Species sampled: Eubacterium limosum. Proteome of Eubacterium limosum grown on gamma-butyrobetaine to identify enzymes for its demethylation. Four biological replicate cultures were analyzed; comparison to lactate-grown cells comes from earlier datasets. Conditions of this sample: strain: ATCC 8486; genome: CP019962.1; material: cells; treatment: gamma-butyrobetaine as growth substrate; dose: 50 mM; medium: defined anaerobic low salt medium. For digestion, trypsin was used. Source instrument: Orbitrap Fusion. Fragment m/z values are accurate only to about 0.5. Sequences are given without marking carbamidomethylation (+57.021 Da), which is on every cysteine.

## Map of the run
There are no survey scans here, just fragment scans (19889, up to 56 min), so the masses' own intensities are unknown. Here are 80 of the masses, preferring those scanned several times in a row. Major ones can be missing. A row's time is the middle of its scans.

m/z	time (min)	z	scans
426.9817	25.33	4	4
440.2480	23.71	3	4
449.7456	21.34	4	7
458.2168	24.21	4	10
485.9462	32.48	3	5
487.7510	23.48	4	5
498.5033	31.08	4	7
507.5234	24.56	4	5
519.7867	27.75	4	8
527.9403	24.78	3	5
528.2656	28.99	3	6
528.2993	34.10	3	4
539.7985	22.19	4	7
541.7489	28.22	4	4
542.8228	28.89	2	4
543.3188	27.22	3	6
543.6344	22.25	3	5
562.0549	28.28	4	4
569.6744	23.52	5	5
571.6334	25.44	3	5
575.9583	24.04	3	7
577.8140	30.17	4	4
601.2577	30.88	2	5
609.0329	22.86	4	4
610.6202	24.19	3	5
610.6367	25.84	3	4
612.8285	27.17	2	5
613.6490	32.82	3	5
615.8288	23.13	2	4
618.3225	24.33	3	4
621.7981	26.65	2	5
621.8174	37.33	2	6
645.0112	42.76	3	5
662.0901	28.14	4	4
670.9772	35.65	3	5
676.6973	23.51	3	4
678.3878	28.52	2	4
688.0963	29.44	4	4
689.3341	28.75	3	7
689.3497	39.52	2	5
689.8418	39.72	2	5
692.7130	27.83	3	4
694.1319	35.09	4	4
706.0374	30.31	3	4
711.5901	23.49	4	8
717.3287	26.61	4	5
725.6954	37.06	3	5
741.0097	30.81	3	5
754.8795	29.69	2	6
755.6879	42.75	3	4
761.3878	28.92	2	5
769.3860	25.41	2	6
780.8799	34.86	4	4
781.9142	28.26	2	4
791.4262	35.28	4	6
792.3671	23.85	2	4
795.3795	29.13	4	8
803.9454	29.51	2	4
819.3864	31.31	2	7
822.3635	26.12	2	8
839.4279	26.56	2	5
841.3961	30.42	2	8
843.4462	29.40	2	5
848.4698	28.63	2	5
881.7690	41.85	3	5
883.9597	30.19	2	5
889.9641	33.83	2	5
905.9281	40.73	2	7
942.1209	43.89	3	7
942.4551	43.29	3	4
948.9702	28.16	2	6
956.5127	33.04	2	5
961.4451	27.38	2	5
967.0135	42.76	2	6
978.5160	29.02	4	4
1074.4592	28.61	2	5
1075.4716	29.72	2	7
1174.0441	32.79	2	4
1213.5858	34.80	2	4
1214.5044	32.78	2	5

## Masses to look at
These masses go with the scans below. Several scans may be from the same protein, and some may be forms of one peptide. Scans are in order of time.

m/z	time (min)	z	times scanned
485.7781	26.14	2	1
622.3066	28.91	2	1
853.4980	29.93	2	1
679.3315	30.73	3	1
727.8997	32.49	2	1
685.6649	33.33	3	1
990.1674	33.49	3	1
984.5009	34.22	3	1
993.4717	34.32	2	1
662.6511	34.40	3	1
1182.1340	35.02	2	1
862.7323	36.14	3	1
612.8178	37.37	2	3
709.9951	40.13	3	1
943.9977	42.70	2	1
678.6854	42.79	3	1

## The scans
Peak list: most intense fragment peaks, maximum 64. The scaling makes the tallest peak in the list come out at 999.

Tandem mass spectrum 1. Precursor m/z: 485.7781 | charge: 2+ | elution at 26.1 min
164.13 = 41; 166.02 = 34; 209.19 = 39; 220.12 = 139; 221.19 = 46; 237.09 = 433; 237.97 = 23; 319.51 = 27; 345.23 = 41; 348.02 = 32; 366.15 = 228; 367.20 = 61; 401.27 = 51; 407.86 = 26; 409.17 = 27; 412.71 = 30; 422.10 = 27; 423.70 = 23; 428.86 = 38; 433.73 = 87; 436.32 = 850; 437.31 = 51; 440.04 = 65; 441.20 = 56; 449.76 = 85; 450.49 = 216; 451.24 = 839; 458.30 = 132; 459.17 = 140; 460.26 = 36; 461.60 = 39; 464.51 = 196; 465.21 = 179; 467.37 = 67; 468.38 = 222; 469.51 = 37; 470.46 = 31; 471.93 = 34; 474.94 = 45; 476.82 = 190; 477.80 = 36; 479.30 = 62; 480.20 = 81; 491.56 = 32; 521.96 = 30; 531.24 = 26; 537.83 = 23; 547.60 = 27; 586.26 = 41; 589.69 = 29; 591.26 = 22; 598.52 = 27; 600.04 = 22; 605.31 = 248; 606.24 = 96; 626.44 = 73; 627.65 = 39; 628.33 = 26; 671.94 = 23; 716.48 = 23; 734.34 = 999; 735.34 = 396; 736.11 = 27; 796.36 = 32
Matches:
1) VHEFLGLR [very high]
Matched peaks: [(209.19, "a2"), (220.12, "b2-NH3"), (237.09, "b2"), (345.23, "y3"), (366.15, "b3"), (367.20, "b3 iso1"), (436.32, "y7²⁺"), (458.30, "y4"), (476.82, "prec-H2O²⁺"), (605.31, "y5"), (606.24, "y5 iso1"), (626.44, "b5"), (734.34, "y6"), (735.34, "y6 iso1"), (796.36, "b7")]

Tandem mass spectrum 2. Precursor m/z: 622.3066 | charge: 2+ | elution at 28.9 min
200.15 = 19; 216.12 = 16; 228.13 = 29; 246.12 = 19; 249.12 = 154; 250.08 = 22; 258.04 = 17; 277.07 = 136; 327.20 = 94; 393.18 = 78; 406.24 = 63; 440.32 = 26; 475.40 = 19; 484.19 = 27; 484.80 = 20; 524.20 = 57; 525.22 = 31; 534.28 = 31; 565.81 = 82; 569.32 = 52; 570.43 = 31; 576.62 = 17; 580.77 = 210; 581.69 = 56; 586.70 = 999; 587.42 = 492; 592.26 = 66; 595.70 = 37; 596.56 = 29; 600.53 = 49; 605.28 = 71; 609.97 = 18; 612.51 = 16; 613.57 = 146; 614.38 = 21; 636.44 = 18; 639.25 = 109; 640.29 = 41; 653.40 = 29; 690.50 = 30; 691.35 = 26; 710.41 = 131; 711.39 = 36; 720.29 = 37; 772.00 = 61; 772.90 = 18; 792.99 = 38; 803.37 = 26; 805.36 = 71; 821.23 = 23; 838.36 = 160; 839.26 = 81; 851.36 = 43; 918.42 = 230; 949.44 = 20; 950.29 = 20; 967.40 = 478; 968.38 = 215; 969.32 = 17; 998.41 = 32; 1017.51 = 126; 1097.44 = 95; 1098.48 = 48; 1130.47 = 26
Matches:
1) LYEQADMFVK [very high]
Matched peaks: [(228.13, "y2-H2O"), (246.12, "y2"), (249.12, "a2"), (277.07, "b2"), (393.18, "y3"), (406.24, "b3"), (484.19, "y8²⁺"), (524.20, "y4"), (534.28, "b4"), (565.81, "y9²⁺"), (605.28, "b5"), (613.57, "prec-H2O²⁺"), (639.25, "y5"), (640.29, "y5 iso1"), (710.41, "y6"), (711.39, "y6 iso1"), (720.29, "b6"), (821.23, "y7-NH3"), (838.36, "y7"), (839.26, "y7 iso1"), (851.36, "b7"), (949.44, "y8-H2O"), (967.40, "y8"), (968.38, "y8 iso1"), (998.41, "b8"), (1097.44, "b9"), (1098.48, "b9 iso1"), (1130.47, "y9")]

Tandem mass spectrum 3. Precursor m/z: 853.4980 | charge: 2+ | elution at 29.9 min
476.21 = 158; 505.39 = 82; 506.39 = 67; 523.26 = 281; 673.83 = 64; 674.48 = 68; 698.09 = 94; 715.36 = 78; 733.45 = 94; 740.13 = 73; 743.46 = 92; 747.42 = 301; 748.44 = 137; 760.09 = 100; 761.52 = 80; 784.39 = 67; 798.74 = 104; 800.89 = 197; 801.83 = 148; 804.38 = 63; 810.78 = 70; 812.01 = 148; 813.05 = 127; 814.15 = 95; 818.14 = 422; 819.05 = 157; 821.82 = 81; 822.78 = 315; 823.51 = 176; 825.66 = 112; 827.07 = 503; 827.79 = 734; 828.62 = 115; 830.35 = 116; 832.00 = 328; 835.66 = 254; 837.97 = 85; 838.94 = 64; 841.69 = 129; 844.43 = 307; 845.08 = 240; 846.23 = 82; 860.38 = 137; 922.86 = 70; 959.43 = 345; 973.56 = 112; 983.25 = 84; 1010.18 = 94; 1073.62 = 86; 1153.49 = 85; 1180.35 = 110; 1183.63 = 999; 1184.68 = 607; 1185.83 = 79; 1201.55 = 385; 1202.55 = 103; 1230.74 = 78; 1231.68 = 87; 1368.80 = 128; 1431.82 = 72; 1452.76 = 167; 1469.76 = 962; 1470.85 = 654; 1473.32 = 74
Matches:
1) HVTGQPILIGTISIEK [high]
Matched peaks: [(476.21, "y4"), (523.26, "b5"), (715.36, "b7-H2O"), (733.45, "b7"), (747.42, "y7"), (748.44, "y7 iso1"), (844.43, "prec-H2O²⁺"), (860.38, "y8"), (959.43, "b9"), (973.56, "y9"), (1183.63, "y11"), (1184.68, "y11 iso1"), (1230.74, "b12"), (1368.80, "y13"), (1452.76, "y14-NH3"), (1469.76, "y14"), (1470.85, "y14 iso1")]

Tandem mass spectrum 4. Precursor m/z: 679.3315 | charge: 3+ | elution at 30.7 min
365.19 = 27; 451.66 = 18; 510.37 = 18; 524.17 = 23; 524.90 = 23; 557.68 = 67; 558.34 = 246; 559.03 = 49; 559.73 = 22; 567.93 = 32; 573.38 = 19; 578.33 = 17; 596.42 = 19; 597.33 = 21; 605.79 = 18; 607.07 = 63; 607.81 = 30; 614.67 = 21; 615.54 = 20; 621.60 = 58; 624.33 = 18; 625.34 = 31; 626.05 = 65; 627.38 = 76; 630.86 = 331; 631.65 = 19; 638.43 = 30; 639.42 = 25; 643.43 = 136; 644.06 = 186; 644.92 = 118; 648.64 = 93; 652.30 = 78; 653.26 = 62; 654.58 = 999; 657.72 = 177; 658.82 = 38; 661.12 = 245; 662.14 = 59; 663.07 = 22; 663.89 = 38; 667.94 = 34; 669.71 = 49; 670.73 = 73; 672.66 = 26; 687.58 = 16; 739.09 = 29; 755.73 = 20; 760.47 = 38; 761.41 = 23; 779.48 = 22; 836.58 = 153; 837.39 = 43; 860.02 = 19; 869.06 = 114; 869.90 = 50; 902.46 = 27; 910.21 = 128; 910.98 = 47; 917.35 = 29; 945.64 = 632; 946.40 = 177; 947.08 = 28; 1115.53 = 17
Matches:
1) GGGQPVWHEVSPGHFVFAAG [high]
Matched peaks: [(365.19, "y4"), (558.34, "b16³⁺"), (567.93, "b11²⁺"), (630.86, "b18³⁺"), (654.58, "b19³⁺"), (836.58, "b16²⁺"), (869.06, "y16²⁺"), (902.46, "y9"), (910.21, "b17²⁺"), (945.64, "b18²⁺")]

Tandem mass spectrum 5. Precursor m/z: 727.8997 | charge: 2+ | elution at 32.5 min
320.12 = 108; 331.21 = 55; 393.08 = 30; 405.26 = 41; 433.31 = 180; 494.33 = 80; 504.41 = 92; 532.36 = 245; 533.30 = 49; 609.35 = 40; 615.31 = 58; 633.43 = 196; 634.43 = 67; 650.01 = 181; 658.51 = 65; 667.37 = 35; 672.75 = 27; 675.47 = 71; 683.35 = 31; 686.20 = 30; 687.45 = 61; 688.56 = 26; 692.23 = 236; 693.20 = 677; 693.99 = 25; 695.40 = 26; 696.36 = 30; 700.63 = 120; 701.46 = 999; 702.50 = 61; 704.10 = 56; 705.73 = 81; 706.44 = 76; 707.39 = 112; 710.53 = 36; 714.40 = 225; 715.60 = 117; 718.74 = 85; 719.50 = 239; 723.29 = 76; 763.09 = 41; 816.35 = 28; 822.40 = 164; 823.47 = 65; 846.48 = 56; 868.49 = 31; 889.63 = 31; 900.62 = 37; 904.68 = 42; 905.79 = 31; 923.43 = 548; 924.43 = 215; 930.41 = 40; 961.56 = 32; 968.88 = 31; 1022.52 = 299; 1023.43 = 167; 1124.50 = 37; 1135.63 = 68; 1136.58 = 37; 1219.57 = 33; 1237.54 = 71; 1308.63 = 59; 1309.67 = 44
Matches:
1) GVYIVTVNDYLAK [very high]
Matched peaks: [(320.12, "b3"), (331.21, "y3"), (405.26, "a4"), (433.31, "b4"), (494.33, "y4"), (504.41, "a5"), (532.36, "b5"), (533.30, "b5 iso1"), (609.35, "y5"), (615.31, "b6-H2O"), (633.43, "b6"), (634.43, "b6 iso1"), (650.01, "y11²⁺"), (714.40, "b7-H2O"), (718.74, "prec-H2O²⁺"), (723.29, "y6"), (822.40, "y7"), (823.47, "y7 iso1"), (846.48, "b8"), (923.43, "y8"), (924.43, "y8 iso1"), (961.56, "b9"), (1022.52, "y9"), (1023.43, "y9 iso1"), (1124.50, "b10"), (1135.63, "y10"), (1136.58, "y10 iso1"), (1219.57, "b11-H2O"), (1237.54, "b11"), (1308.63, "b12"), (1309.67, "b12 iso1")]

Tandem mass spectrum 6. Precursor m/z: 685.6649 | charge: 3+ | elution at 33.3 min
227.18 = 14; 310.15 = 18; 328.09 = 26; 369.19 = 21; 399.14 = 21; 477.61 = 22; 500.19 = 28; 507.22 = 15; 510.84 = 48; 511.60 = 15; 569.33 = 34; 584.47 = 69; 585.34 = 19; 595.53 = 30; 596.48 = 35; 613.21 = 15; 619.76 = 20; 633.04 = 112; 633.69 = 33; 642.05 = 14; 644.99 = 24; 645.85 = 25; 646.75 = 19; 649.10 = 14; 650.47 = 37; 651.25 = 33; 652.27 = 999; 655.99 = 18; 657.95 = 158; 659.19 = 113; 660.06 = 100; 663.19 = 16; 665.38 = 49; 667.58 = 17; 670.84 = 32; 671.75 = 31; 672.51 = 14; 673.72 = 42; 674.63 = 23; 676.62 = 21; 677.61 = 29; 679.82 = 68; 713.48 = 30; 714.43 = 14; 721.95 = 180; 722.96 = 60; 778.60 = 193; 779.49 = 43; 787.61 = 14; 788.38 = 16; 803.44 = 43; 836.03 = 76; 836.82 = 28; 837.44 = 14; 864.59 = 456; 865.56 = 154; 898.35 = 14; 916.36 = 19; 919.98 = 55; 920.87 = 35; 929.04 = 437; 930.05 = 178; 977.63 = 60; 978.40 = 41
Matches:
1) TPEGDIQFFRPMENFAR [very high]
Matched peaks: [(328.09, "b3"), (500.19, "b5"), (510.84, "y8²⁺"), (584.47, "y9²⁺"), (596.48, "b10²⁺"), (644.99, "b11²⁺"), (652.27, "y16³⁺"), (657.95, "y10²⁺"), (721.95, "y11²⁺"), (778.60, "y12²⁺"), (836.03, "y13²⁺"), (864.59, "y14²⁺ or y7"), (929.04, "y15²⁺"), (977.63, "y16²⁺")]

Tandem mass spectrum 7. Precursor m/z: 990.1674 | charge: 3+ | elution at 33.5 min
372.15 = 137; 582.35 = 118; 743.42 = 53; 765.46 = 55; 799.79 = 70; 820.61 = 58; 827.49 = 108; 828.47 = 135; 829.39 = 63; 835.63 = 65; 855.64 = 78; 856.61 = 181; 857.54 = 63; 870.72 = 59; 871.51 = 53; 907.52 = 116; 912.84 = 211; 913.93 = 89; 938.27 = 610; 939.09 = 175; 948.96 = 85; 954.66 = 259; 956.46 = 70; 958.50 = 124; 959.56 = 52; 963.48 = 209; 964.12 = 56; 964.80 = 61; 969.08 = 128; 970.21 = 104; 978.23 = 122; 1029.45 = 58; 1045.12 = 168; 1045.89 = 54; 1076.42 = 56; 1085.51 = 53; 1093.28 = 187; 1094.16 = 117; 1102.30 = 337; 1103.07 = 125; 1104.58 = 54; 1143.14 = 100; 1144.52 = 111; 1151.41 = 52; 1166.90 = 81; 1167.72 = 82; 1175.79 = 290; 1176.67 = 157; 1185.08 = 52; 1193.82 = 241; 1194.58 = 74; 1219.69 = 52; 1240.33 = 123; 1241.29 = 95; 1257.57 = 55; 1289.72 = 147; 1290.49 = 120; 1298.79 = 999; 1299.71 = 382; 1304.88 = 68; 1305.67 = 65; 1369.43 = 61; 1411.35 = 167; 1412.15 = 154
Matches:
1) TEEEEFNTIYNLNVVTIPTNKPM[Oxidation]VR picked at isotope +1 [high]
Matched peaks: [(765.46, "b6"), (827.49, "y21³⁺"), (856.61, "y15²⁺"), (938.27, "y16²⁺"), (948.96, "b16²⁺"), (958.50, "y8"), (959.56, "y8 iso1"), (963.48, "b8-NH3"), (1045.12, "y18²⁺ or b18-H2O²⁺"), (1076.42, "b9-NH3"), (1093.28, "b9 or y19-H2O²⁺"), (1102.30, "y19²⁺"), (1104.58, "b19²⁺"), (1175.79, "y20²⁺"), (1240.33, "y21²⁺"), (1304.88, "y22²⁺"), (1369.43, "y23²⁺")]

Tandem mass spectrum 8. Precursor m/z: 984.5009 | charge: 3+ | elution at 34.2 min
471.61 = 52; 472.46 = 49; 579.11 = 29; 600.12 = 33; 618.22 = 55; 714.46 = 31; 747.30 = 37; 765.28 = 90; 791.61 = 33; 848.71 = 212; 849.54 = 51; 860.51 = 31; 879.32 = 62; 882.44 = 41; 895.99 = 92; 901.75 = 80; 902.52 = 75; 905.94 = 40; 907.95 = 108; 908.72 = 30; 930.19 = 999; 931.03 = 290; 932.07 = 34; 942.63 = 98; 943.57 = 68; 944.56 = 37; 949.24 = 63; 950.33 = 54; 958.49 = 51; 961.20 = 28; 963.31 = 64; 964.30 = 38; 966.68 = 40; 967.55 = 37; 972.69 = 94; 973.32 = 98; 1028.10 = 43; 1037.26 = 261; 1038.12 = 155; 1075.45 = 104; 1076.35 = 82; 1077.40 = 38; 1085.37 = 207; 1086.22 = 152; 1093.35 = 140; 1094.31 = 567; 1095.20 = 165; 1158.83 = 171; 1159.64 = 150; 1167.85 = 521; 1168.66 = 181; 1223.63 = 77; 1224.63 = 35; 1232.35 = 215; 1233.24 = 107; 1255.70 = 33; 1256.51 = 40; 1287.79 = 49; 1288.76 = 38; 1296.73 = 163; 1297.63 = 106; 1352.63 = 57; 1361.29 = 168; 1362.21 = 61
Matches:
1) TEEEEFNTIYNLNVVTIPTNKPMVR [very high]
Matched peaks: [(600.12, "b5-H2O"), (618.22, "b5"), (747.30, "b6-H2O"), (765.28, "b6"), (791.61, "y14²⁺"), (848.71, "y15²⁺"), (879.32, "b7"), (907.95, "y23³⁺"), (930.19, "y16²⁺"), (942.63, "y8"), (943.57, "y8 iso1"), (963.31, "b8-NH3"), (964.30, "b8-NH3 iso1"), (1037.26, "y18²⁺"), (1075.45, "b9-H2O"), (1076.35, "b9-H2O iso1"), (1093.35, "b9"), (1094.31, "y19²⁺"), (1158.83, "y20-H2O²⁺"), (1167.85, "y20²⁺"), (1232.35, "y21²⁺"), (1255.70, "y11"), (1256.51, "b10"), (1296.73, "y22²⁺"), (1361.29, "y23²⁺")]

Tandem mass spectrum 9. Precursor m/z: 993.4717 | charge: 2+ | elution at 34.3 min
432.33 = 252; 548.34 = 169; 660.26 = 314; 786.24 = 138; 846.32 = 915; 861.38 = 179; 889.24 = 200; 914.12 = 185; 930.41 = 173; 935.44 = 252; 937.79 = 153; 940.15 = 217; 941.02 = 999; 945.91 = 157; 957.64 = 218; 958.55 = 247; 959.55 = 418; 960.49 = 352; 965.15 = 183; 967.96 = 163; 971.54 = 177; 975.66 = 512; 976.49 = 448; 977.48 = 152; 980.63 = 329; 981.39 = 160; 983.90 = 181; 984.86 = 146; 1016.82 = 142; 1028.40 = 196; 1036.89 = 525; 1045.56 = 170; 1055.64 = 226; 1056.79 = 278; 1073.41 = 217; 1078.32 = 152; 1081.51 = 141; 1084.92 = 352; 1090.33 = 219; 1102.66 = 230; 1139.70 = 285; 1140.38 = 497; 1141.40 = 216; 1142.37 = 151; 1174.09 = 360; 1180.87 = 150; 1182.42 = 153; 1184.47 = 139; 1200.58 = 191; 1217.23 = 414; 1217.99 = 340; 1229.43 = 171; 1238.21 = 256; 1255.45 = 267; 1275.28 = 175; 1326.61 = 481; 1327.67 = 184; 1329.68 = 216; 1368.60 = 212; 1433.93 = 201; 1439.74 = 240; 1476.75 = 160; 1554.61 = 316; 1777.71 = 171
Matches:
1) AHDEGFEQILWLDGAER [very high]
Matched peaks: [(432.33, "y4"), (660.26, "y6"), (786.24, "b7"), (846.32, "y7"), (959.55, "y8"), (1140.38, "b10"), (1141.40, "b10 iso1"), (1200.58, "y10"), (1326.61, "b11"), (1327.67, "b11 iso1"), (1329.68, "y11"), (1439.74, "b12"), (1476.75, "y12"), (1554.61, "b13"), (1777.71, "y15")]

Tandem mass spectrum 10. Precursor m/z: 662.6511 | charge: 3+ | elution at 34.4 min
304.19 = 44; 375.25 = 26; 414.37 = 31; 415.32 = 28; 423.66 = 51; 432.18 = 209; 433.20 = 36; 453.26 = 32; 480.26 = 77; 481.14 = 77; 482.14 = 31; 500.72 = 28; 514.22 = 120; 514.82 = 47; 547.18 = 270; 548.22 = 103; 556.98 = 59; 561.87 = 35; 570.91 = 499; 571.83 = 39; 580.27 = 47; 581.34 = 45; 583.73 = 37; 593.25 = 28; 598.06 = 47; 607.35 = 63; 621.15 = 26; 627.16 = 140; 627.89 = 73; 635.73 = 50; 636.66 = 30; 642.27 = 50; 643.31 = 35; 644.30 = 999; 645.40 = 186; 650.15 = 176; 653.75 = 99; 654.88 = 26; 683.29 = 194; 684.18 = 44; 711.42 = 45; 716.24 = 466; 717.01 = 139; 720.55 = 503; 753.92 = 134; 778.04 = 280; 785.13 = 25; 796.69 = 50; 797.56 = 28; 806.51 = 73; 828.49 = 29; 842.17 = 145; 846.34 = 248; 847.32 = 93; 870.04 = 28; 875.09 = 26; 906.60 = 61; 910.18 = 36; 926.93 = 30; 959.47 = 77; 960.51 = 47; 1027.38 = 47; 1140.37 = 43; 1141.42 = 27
The same neutral mass as scan 9, in a different charge state and at about the same time. The peaks in common include scan 9's b10, y4, y7 and y8.
Matches:
1) AHDEGFEQILWLDGAER [very high]
Matched peaks: [(304.19, "y2"), (375.25, "y3"), (432.18, "y4"), (433.20, "y4 iso1"), (453.26, "b4"), (480.26, "y8²⁺"), (514.22, "b9²⁺"), (547.18, "y5"), (548.22, "y5 iso1"), (570.91, "b10²⁺"), (642.27, "y6-H2O"), (720.55, "b12²⁺"), (778.04, "b13²⁺"), (806.51, "b14²⁺"), (842.17, "b15²⁺"), (846.34, "y7"), (847.32, "y7 iso1"), (906.60, "b16²⁺"), (959.47, "y8"), (960.51, "y8 iso1"), (1027.38, "b9"), (1140.37, "b10"), (1141.42, "b10 iso1")]

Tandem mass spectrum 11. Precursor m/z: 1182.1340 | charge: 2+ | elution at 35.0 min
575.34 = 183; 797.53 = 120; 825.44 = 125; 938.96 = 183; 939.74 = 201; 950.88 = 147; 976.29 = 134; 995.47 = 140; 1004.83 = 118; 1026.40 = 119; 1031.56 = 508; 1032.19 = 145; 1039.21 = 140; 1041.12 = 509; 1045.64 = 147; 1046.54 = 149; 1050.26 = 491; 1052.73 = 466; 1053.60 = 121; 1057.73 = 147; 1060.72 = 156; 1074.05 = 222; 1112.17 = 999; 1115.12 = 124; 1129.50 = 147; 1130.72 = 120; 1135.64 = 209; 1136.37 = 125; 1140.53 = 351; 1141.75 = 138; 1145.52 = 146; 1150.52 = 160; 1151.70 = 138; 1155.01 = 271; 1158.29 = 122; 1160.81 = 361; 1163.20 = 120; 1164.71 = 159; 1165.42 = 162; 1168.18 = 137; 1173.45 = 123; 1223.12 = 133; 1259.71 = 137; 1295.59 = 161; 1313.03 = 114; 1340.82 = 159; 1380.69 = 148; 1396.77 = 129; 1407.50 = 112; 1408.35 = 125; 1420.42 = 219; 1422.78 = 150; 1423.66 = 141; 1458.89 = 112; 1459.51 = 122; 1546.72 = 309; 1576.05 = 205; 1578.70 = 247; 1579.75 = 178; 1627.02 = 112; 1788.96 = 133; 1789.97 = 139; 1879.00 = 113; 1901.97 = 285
Matches:
1) GTDIVLGEGVQELGGLHIIGTER [very high]
Matched peaks: [(575.34, "y5"), (825.44, "y7"), (939.74, "y18²⁺"), (995.47, "y9"), (1045.64, "y20²⁺"), (1052.73, "y10"), (1053.60, "y10 iso1"), (1165.42, "y11"), (1173.45, "prec-H2O²⁺"), (1422.78, "y13"), (1423.66, "y13 iso1"), (1578.70, "y15"), (1579.75, "y15 iso1"), (1788.96, "b18"), (1789.97, "b18 iso1"), (1901.97, "b19")]

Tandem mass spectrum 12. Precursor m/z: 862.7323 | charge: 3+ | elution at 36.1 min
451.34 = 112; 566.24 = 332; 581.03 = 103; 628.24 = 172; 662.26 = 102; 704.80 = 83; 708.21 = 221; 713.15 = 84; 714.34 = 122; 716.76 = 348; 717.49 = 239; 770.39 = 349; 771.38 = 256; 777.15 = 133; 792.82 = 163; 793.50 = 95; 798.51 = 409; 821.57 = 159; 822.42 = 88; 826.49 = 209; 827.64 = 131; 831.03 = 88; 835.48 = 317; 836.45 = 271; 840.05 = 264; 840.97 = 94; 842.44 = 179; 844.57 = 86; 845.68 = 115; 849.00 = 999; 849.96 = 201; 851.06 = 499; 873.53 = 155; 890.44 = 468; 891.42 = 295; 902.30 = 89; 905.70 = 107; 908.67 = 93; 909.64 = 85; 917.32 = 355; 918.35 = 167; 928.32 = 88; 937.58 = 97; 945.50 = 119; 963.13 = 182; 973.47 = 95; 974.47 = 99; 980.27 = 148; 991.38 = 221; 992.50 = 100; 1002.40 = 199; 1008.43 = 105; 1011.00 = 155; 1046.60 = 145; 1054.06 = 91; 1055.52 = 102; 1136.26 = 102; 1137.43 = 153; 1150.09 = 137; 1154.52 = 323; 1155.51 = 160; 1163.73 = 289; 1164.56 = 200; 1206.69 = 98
Matches:
1) IEAYNADITYGTNNEFGFDYLR [very high]
Matched peaks: [(451.34, "y3"), (566.24, "y4"), (662.26, "b6"), (716.76, "y12²⁺"), (770.39, "y6"), (798.51, "y13²⁺"), (826.49, "b15-H2O²⁺"), (835.48, "b15²⁺"), (849.00, "y14²⁺"), (890.44, "b8"), (891.42, "b8 iso1"), (917.32, "y7"), (918.35, "y7 iso1"), (937.58, "b17²⁺"), (963.13, "y16²⁺"), (973.47, "b9-H2O"), (991.38, "b9"), (992.50, "b9 iso1"), (1011.00, "b18²⁺"), (1046.60, "y8 or y18-H2O²⁺"), (1055.52, "y18²⁺"), (1150.09, "b20²⁺"), (1154.52, "b10"), (1155.51, "b10 iso1"), (1206.69, "b21²⁺")]

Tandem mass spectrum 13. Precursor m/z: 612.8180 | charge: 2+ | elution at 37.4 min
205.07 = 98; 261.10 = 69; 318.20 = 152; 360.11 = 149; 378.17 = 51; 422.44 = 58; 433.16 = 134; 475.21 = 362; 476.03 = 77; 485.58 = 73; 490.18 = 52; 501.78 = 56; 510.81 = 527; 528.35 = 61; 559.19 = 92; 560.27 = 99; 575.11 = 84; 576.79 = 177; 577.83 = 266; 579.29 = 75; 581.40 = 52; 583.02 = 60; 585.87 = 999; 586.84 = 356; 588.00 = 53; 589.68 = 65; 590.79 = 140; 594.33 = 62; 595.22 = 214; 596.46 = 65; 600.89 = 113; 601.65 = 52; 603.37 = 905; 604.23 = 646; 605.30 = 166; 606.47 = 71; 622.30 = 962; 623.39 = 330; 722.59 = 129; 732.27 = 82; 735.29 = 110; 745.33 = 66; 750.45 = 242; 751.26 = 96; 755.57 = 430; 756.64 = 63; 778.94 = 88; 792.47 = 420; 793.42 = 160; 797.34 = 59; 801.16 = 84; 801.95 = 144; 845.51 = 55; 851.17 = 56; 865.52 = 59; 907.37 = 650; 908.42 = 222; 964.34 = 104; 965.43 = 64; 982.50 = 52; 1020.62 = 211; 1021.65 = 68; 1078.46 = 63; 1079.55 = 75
Matches:
1) GFLDGIFDVNK [very high]
Matched peaks: [(205.07, "b2"), (261.10, "y2"), (318.20, "b3"), (360.11, "y3"), (433.16, "b4"), (475.21, "y4"), (476.03, "y4 iso1"), (490.18, "b5"), (501.78, "y9-H2O²⁺"), (510.81, "y9²⁺"), (603.37, "b6"), (622.30, "y5"), (623.39, "y5 iso1"), (735.29, "y6"), (750.45, "b7"), (751.26, "b7 iso1"), (792.47, "y7"), (793.42, "y7 iso1"), (865.52, "b8"), (907.37, "y8"), (908.42, "y8 iso1"), (964.34, "b9"), (965.43, "b9 iso1"), (1020.62, "y9"), (1021.65, "y9 iso1"), (1078.46, "b10")]

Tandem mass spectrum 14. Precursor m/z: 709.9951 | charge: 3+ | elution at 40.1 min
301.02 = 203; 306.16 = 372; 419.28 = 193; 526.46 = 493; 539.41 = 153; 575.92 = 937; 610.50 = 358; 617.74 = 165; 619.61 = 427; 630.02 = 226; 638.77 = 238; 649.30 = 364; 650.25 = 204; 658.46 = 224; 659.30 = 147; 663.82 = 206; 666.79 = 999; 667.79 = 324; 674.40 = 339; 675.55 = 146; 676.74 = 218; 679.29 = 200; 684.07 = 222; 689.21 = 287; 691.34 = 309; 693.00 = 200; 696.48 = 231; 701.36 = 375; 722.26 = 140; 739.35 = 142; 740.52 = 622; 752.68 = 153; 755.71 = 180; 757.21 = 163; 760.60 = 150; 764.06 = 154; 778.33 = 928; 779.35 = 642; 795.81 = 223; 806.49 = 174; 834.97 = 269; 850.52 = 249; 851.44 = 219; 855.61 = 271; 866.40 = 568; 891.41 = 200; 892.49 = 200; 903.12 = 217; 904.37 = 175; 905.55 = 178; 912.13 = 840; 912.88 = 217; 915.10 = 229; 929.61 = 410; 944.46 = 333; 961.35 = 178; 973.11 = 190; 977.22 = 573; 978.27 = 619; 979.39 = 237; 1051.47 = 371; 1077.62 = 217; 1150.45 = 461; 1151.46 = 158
Matches:
1) QGDPGSSQFFVSLEDDLMR [very high]
Matched peaks: [(301.02, "b3"), (306.16, "y2"), (419.28, "y3"), (526.46, "b10²⁺"), (539.41, "y9²⁺"), (575.92, "b11²⁺"), (610.50, "b12-H2O²⁺"), (619.61, "b12²⁺"), (649.30, "y5"), (650.25, "y5 iso1"), (666.79, "b13-H2O²⁺"), (739.35, "b8-H2O"), (740.52, "b14²⁺"), (757.21, "b8"), (778.33, "y6"), (855.61, "b16²⁺"), (866.40, "y15²⁺"), (891.41, "y7"), (903.12, "b17-H2O²⁺"), (905.55, "y16-H2O²⁺"), (912.13, "b17²⁺"), (1051.47, "b10"), (1077.62, "y9"), (1150.45, "b11"), (1151.46, "b11 iso1")]

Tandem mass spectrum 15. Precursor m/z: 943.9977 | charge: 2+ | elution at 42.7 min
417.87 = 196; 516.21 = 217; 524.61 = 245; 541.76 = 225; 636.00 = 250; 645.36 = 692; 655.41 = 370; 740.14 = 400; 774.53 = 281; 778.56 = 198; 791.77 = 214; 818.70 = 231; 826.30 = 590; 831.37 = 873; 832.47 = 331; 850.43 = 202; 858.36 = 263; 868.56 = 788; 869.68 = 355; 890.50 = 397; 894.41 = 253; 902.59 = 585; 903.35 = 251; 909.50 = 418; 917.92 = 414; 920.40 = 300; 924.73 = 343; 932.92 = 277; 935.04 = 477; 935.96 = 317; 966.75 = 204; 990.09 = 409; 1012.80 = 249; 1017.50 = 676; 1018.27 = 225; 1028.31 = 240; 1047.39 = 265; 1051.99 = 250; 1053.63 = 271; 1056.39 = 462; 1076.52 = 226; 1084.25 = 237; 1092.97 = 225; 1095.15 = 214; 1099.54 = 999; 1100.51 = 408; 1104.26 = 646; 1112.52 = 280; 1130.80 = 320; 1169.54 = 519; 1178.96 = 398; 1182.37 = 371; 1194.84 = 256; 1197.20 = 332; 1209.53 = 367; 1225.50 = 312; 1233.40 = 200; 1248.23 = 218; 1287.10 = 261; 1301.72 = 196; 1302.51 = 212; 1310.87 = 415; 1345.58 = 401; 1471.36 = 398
Matches:
1) SVIELLQSWGEEVIER [very high]
Matched peaks: [(516.21, "y4"), (645.36, "y5"), (655.41, "b6"), (774.53, "y6"), (831.37, "y7"), (832.47, "y7 iso1"), (935.04, "prec-H2O²⁺"), (1017.50, "y8"), (1056.39, "b9"), (1345.58, "y11")]

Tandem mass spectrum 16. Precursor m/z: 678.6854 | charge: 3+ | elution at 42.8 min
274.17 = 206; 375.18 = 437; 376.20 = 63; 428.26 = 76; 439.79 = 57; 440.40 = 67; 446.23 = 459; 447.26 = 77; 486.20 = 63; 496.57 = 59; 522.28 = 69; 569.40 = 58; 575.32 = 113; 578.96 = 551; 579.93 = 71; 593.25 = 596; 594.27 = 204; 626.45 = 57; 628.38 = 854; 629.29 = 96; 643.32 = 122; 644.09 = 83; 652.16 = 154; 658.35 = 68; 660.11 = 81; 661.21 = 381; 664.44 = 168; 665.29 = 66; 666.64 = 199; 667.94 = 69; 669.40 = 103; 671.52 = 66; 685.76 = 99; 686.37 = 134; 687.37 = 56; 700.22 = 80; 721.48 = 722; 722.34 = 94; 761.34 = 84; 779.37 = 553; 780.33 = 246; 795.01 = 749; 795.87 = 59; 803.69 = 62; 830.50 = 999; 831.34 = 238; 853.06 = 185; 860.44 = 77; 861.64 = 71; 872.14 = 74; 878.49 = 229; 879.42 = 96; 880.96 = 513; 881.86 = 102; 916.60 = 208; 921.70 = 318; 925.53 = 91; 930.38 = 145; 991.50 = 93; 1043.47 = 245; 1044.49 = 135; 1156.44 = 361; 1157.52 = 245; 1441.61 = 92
Matches:
1) LAN[Deamidated]GETLDDILVDAFATVR [high]
Matched peaks: [(274.17, "y2"), (375.18, "y3"), (376.20, "y3 iso1"), (428.26, "y4-H2O"), (439.79, "y8²⁺"), (446.23, "y4"), (447.26, "y4 iso1"), (486.20, "b5"), (496.57, "y9²⁺"), (522.28, "b10²⁺"), (575.32, "y5-H2O"), (578.96, "b11²⁺"), (593.25, "y5"), (594.27, "y5 iso1"), (628.38, "b12²⁺"), (664.44, "y6"), (665.29, "y6 iso1"), (667.94, "y12²⁺"), (685.76, "b13²⁺"), (700.22, "b7"), (721.48, "b14²⁺"), (761.34, "y7-H2O"), (779.37, "y7"), (780.33, "y7 iso1"), (795.01, "b15²⁺"), (830.50, "b16²⁺"), (860.44, "y8-H2O"), (872.14, "b17-H2O²⁺"), (878.49, "y8"), (879.42, "y8 iso1"), (880.96, "b17²⁺"), (916.60, "y17-H2O²⁺"), (921.70, "b18-H2O²⁺"), (925.53, "y17²⁺"), (930.38, "b9"), (991.50, "y9"), (1043.47, "b10"), (1044.49, "b10 iso1"), (1156.44, "b11"), (1157.52, "b11 iso1"), (1441.61, "b14")]

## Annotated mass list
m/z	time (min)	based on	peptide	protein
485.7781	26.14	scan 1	VHEFLGLR	secA
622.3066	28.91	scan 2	LYEQADMFVK	secA
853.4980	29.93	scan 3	HVTGQPILIGTISIEK	secA
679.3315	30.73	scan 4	GGGQPVWHEVSPGHFVFAAG	ABC transporter ATP-binding protein (A0AAC9W233)
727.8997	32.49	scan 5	GVYIVTVNDYLAK	secA
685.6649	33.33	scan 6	TPEGDIQFFRPMENFAR	Branched-chain-amino-acid aminotransferase (A0AAC9W5C7)
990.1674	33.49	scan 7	TEEEEFNTIYNLNVVTIPTNKPM[Oxidation]VR picked at isotope +1	secA
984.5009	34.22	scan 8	TEEEEFNTIYNLNVVTIPTNKPMVR	secA
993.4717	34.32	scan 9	AHDEGFEQILWLDGAER	Branched-chain-amino-acid aminotransferase (A0AAC9W5C7)
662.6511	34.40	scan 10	AHDEGFEQILWLDGAER	Branched-chain-amino-acid aminotransferase (A0AAC9W5C7)
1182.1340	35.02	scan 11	GTDIVLGEGVQELGGLHIIGTER	secA
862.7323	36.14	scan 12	IEAYNADITYGTNNEFGFDYLR	secA
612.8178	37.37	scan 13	GFLDGIFDVNK	secA
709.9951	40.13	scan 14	QGDPGSSQFFVSLEDDLMR	secA
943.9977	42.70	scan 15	SVIELLQSWGEEVIER	Branched-chain-amino-acid aminotransferase (A0AAC9W5C7)
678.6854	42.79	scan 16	LAN[Deamidated]GETLDDILVDAFATVR	secA

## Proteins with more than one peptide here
- Scans 1, 2, 3, 5, 7, 8, 11, 12, 13, 14 and 16: 10 peptides of Protein translocase subunit SecA (secA, A0AAC9QTH6). These scans cover residues 2-12, 51-69, 122-134, 143-150, 164-185, 232-241, 391-415, 441-456, 505-527 and 544-562 of its 851 residues.
- Scans 6, 9, 10 and 15: 3 peptides of Branched-chain-amino-acid aminotransferase (B2M23_04105, A0AAC9W5C7). These scans cover residues 76-92, 209-225 and 261-276 of its 353 residues.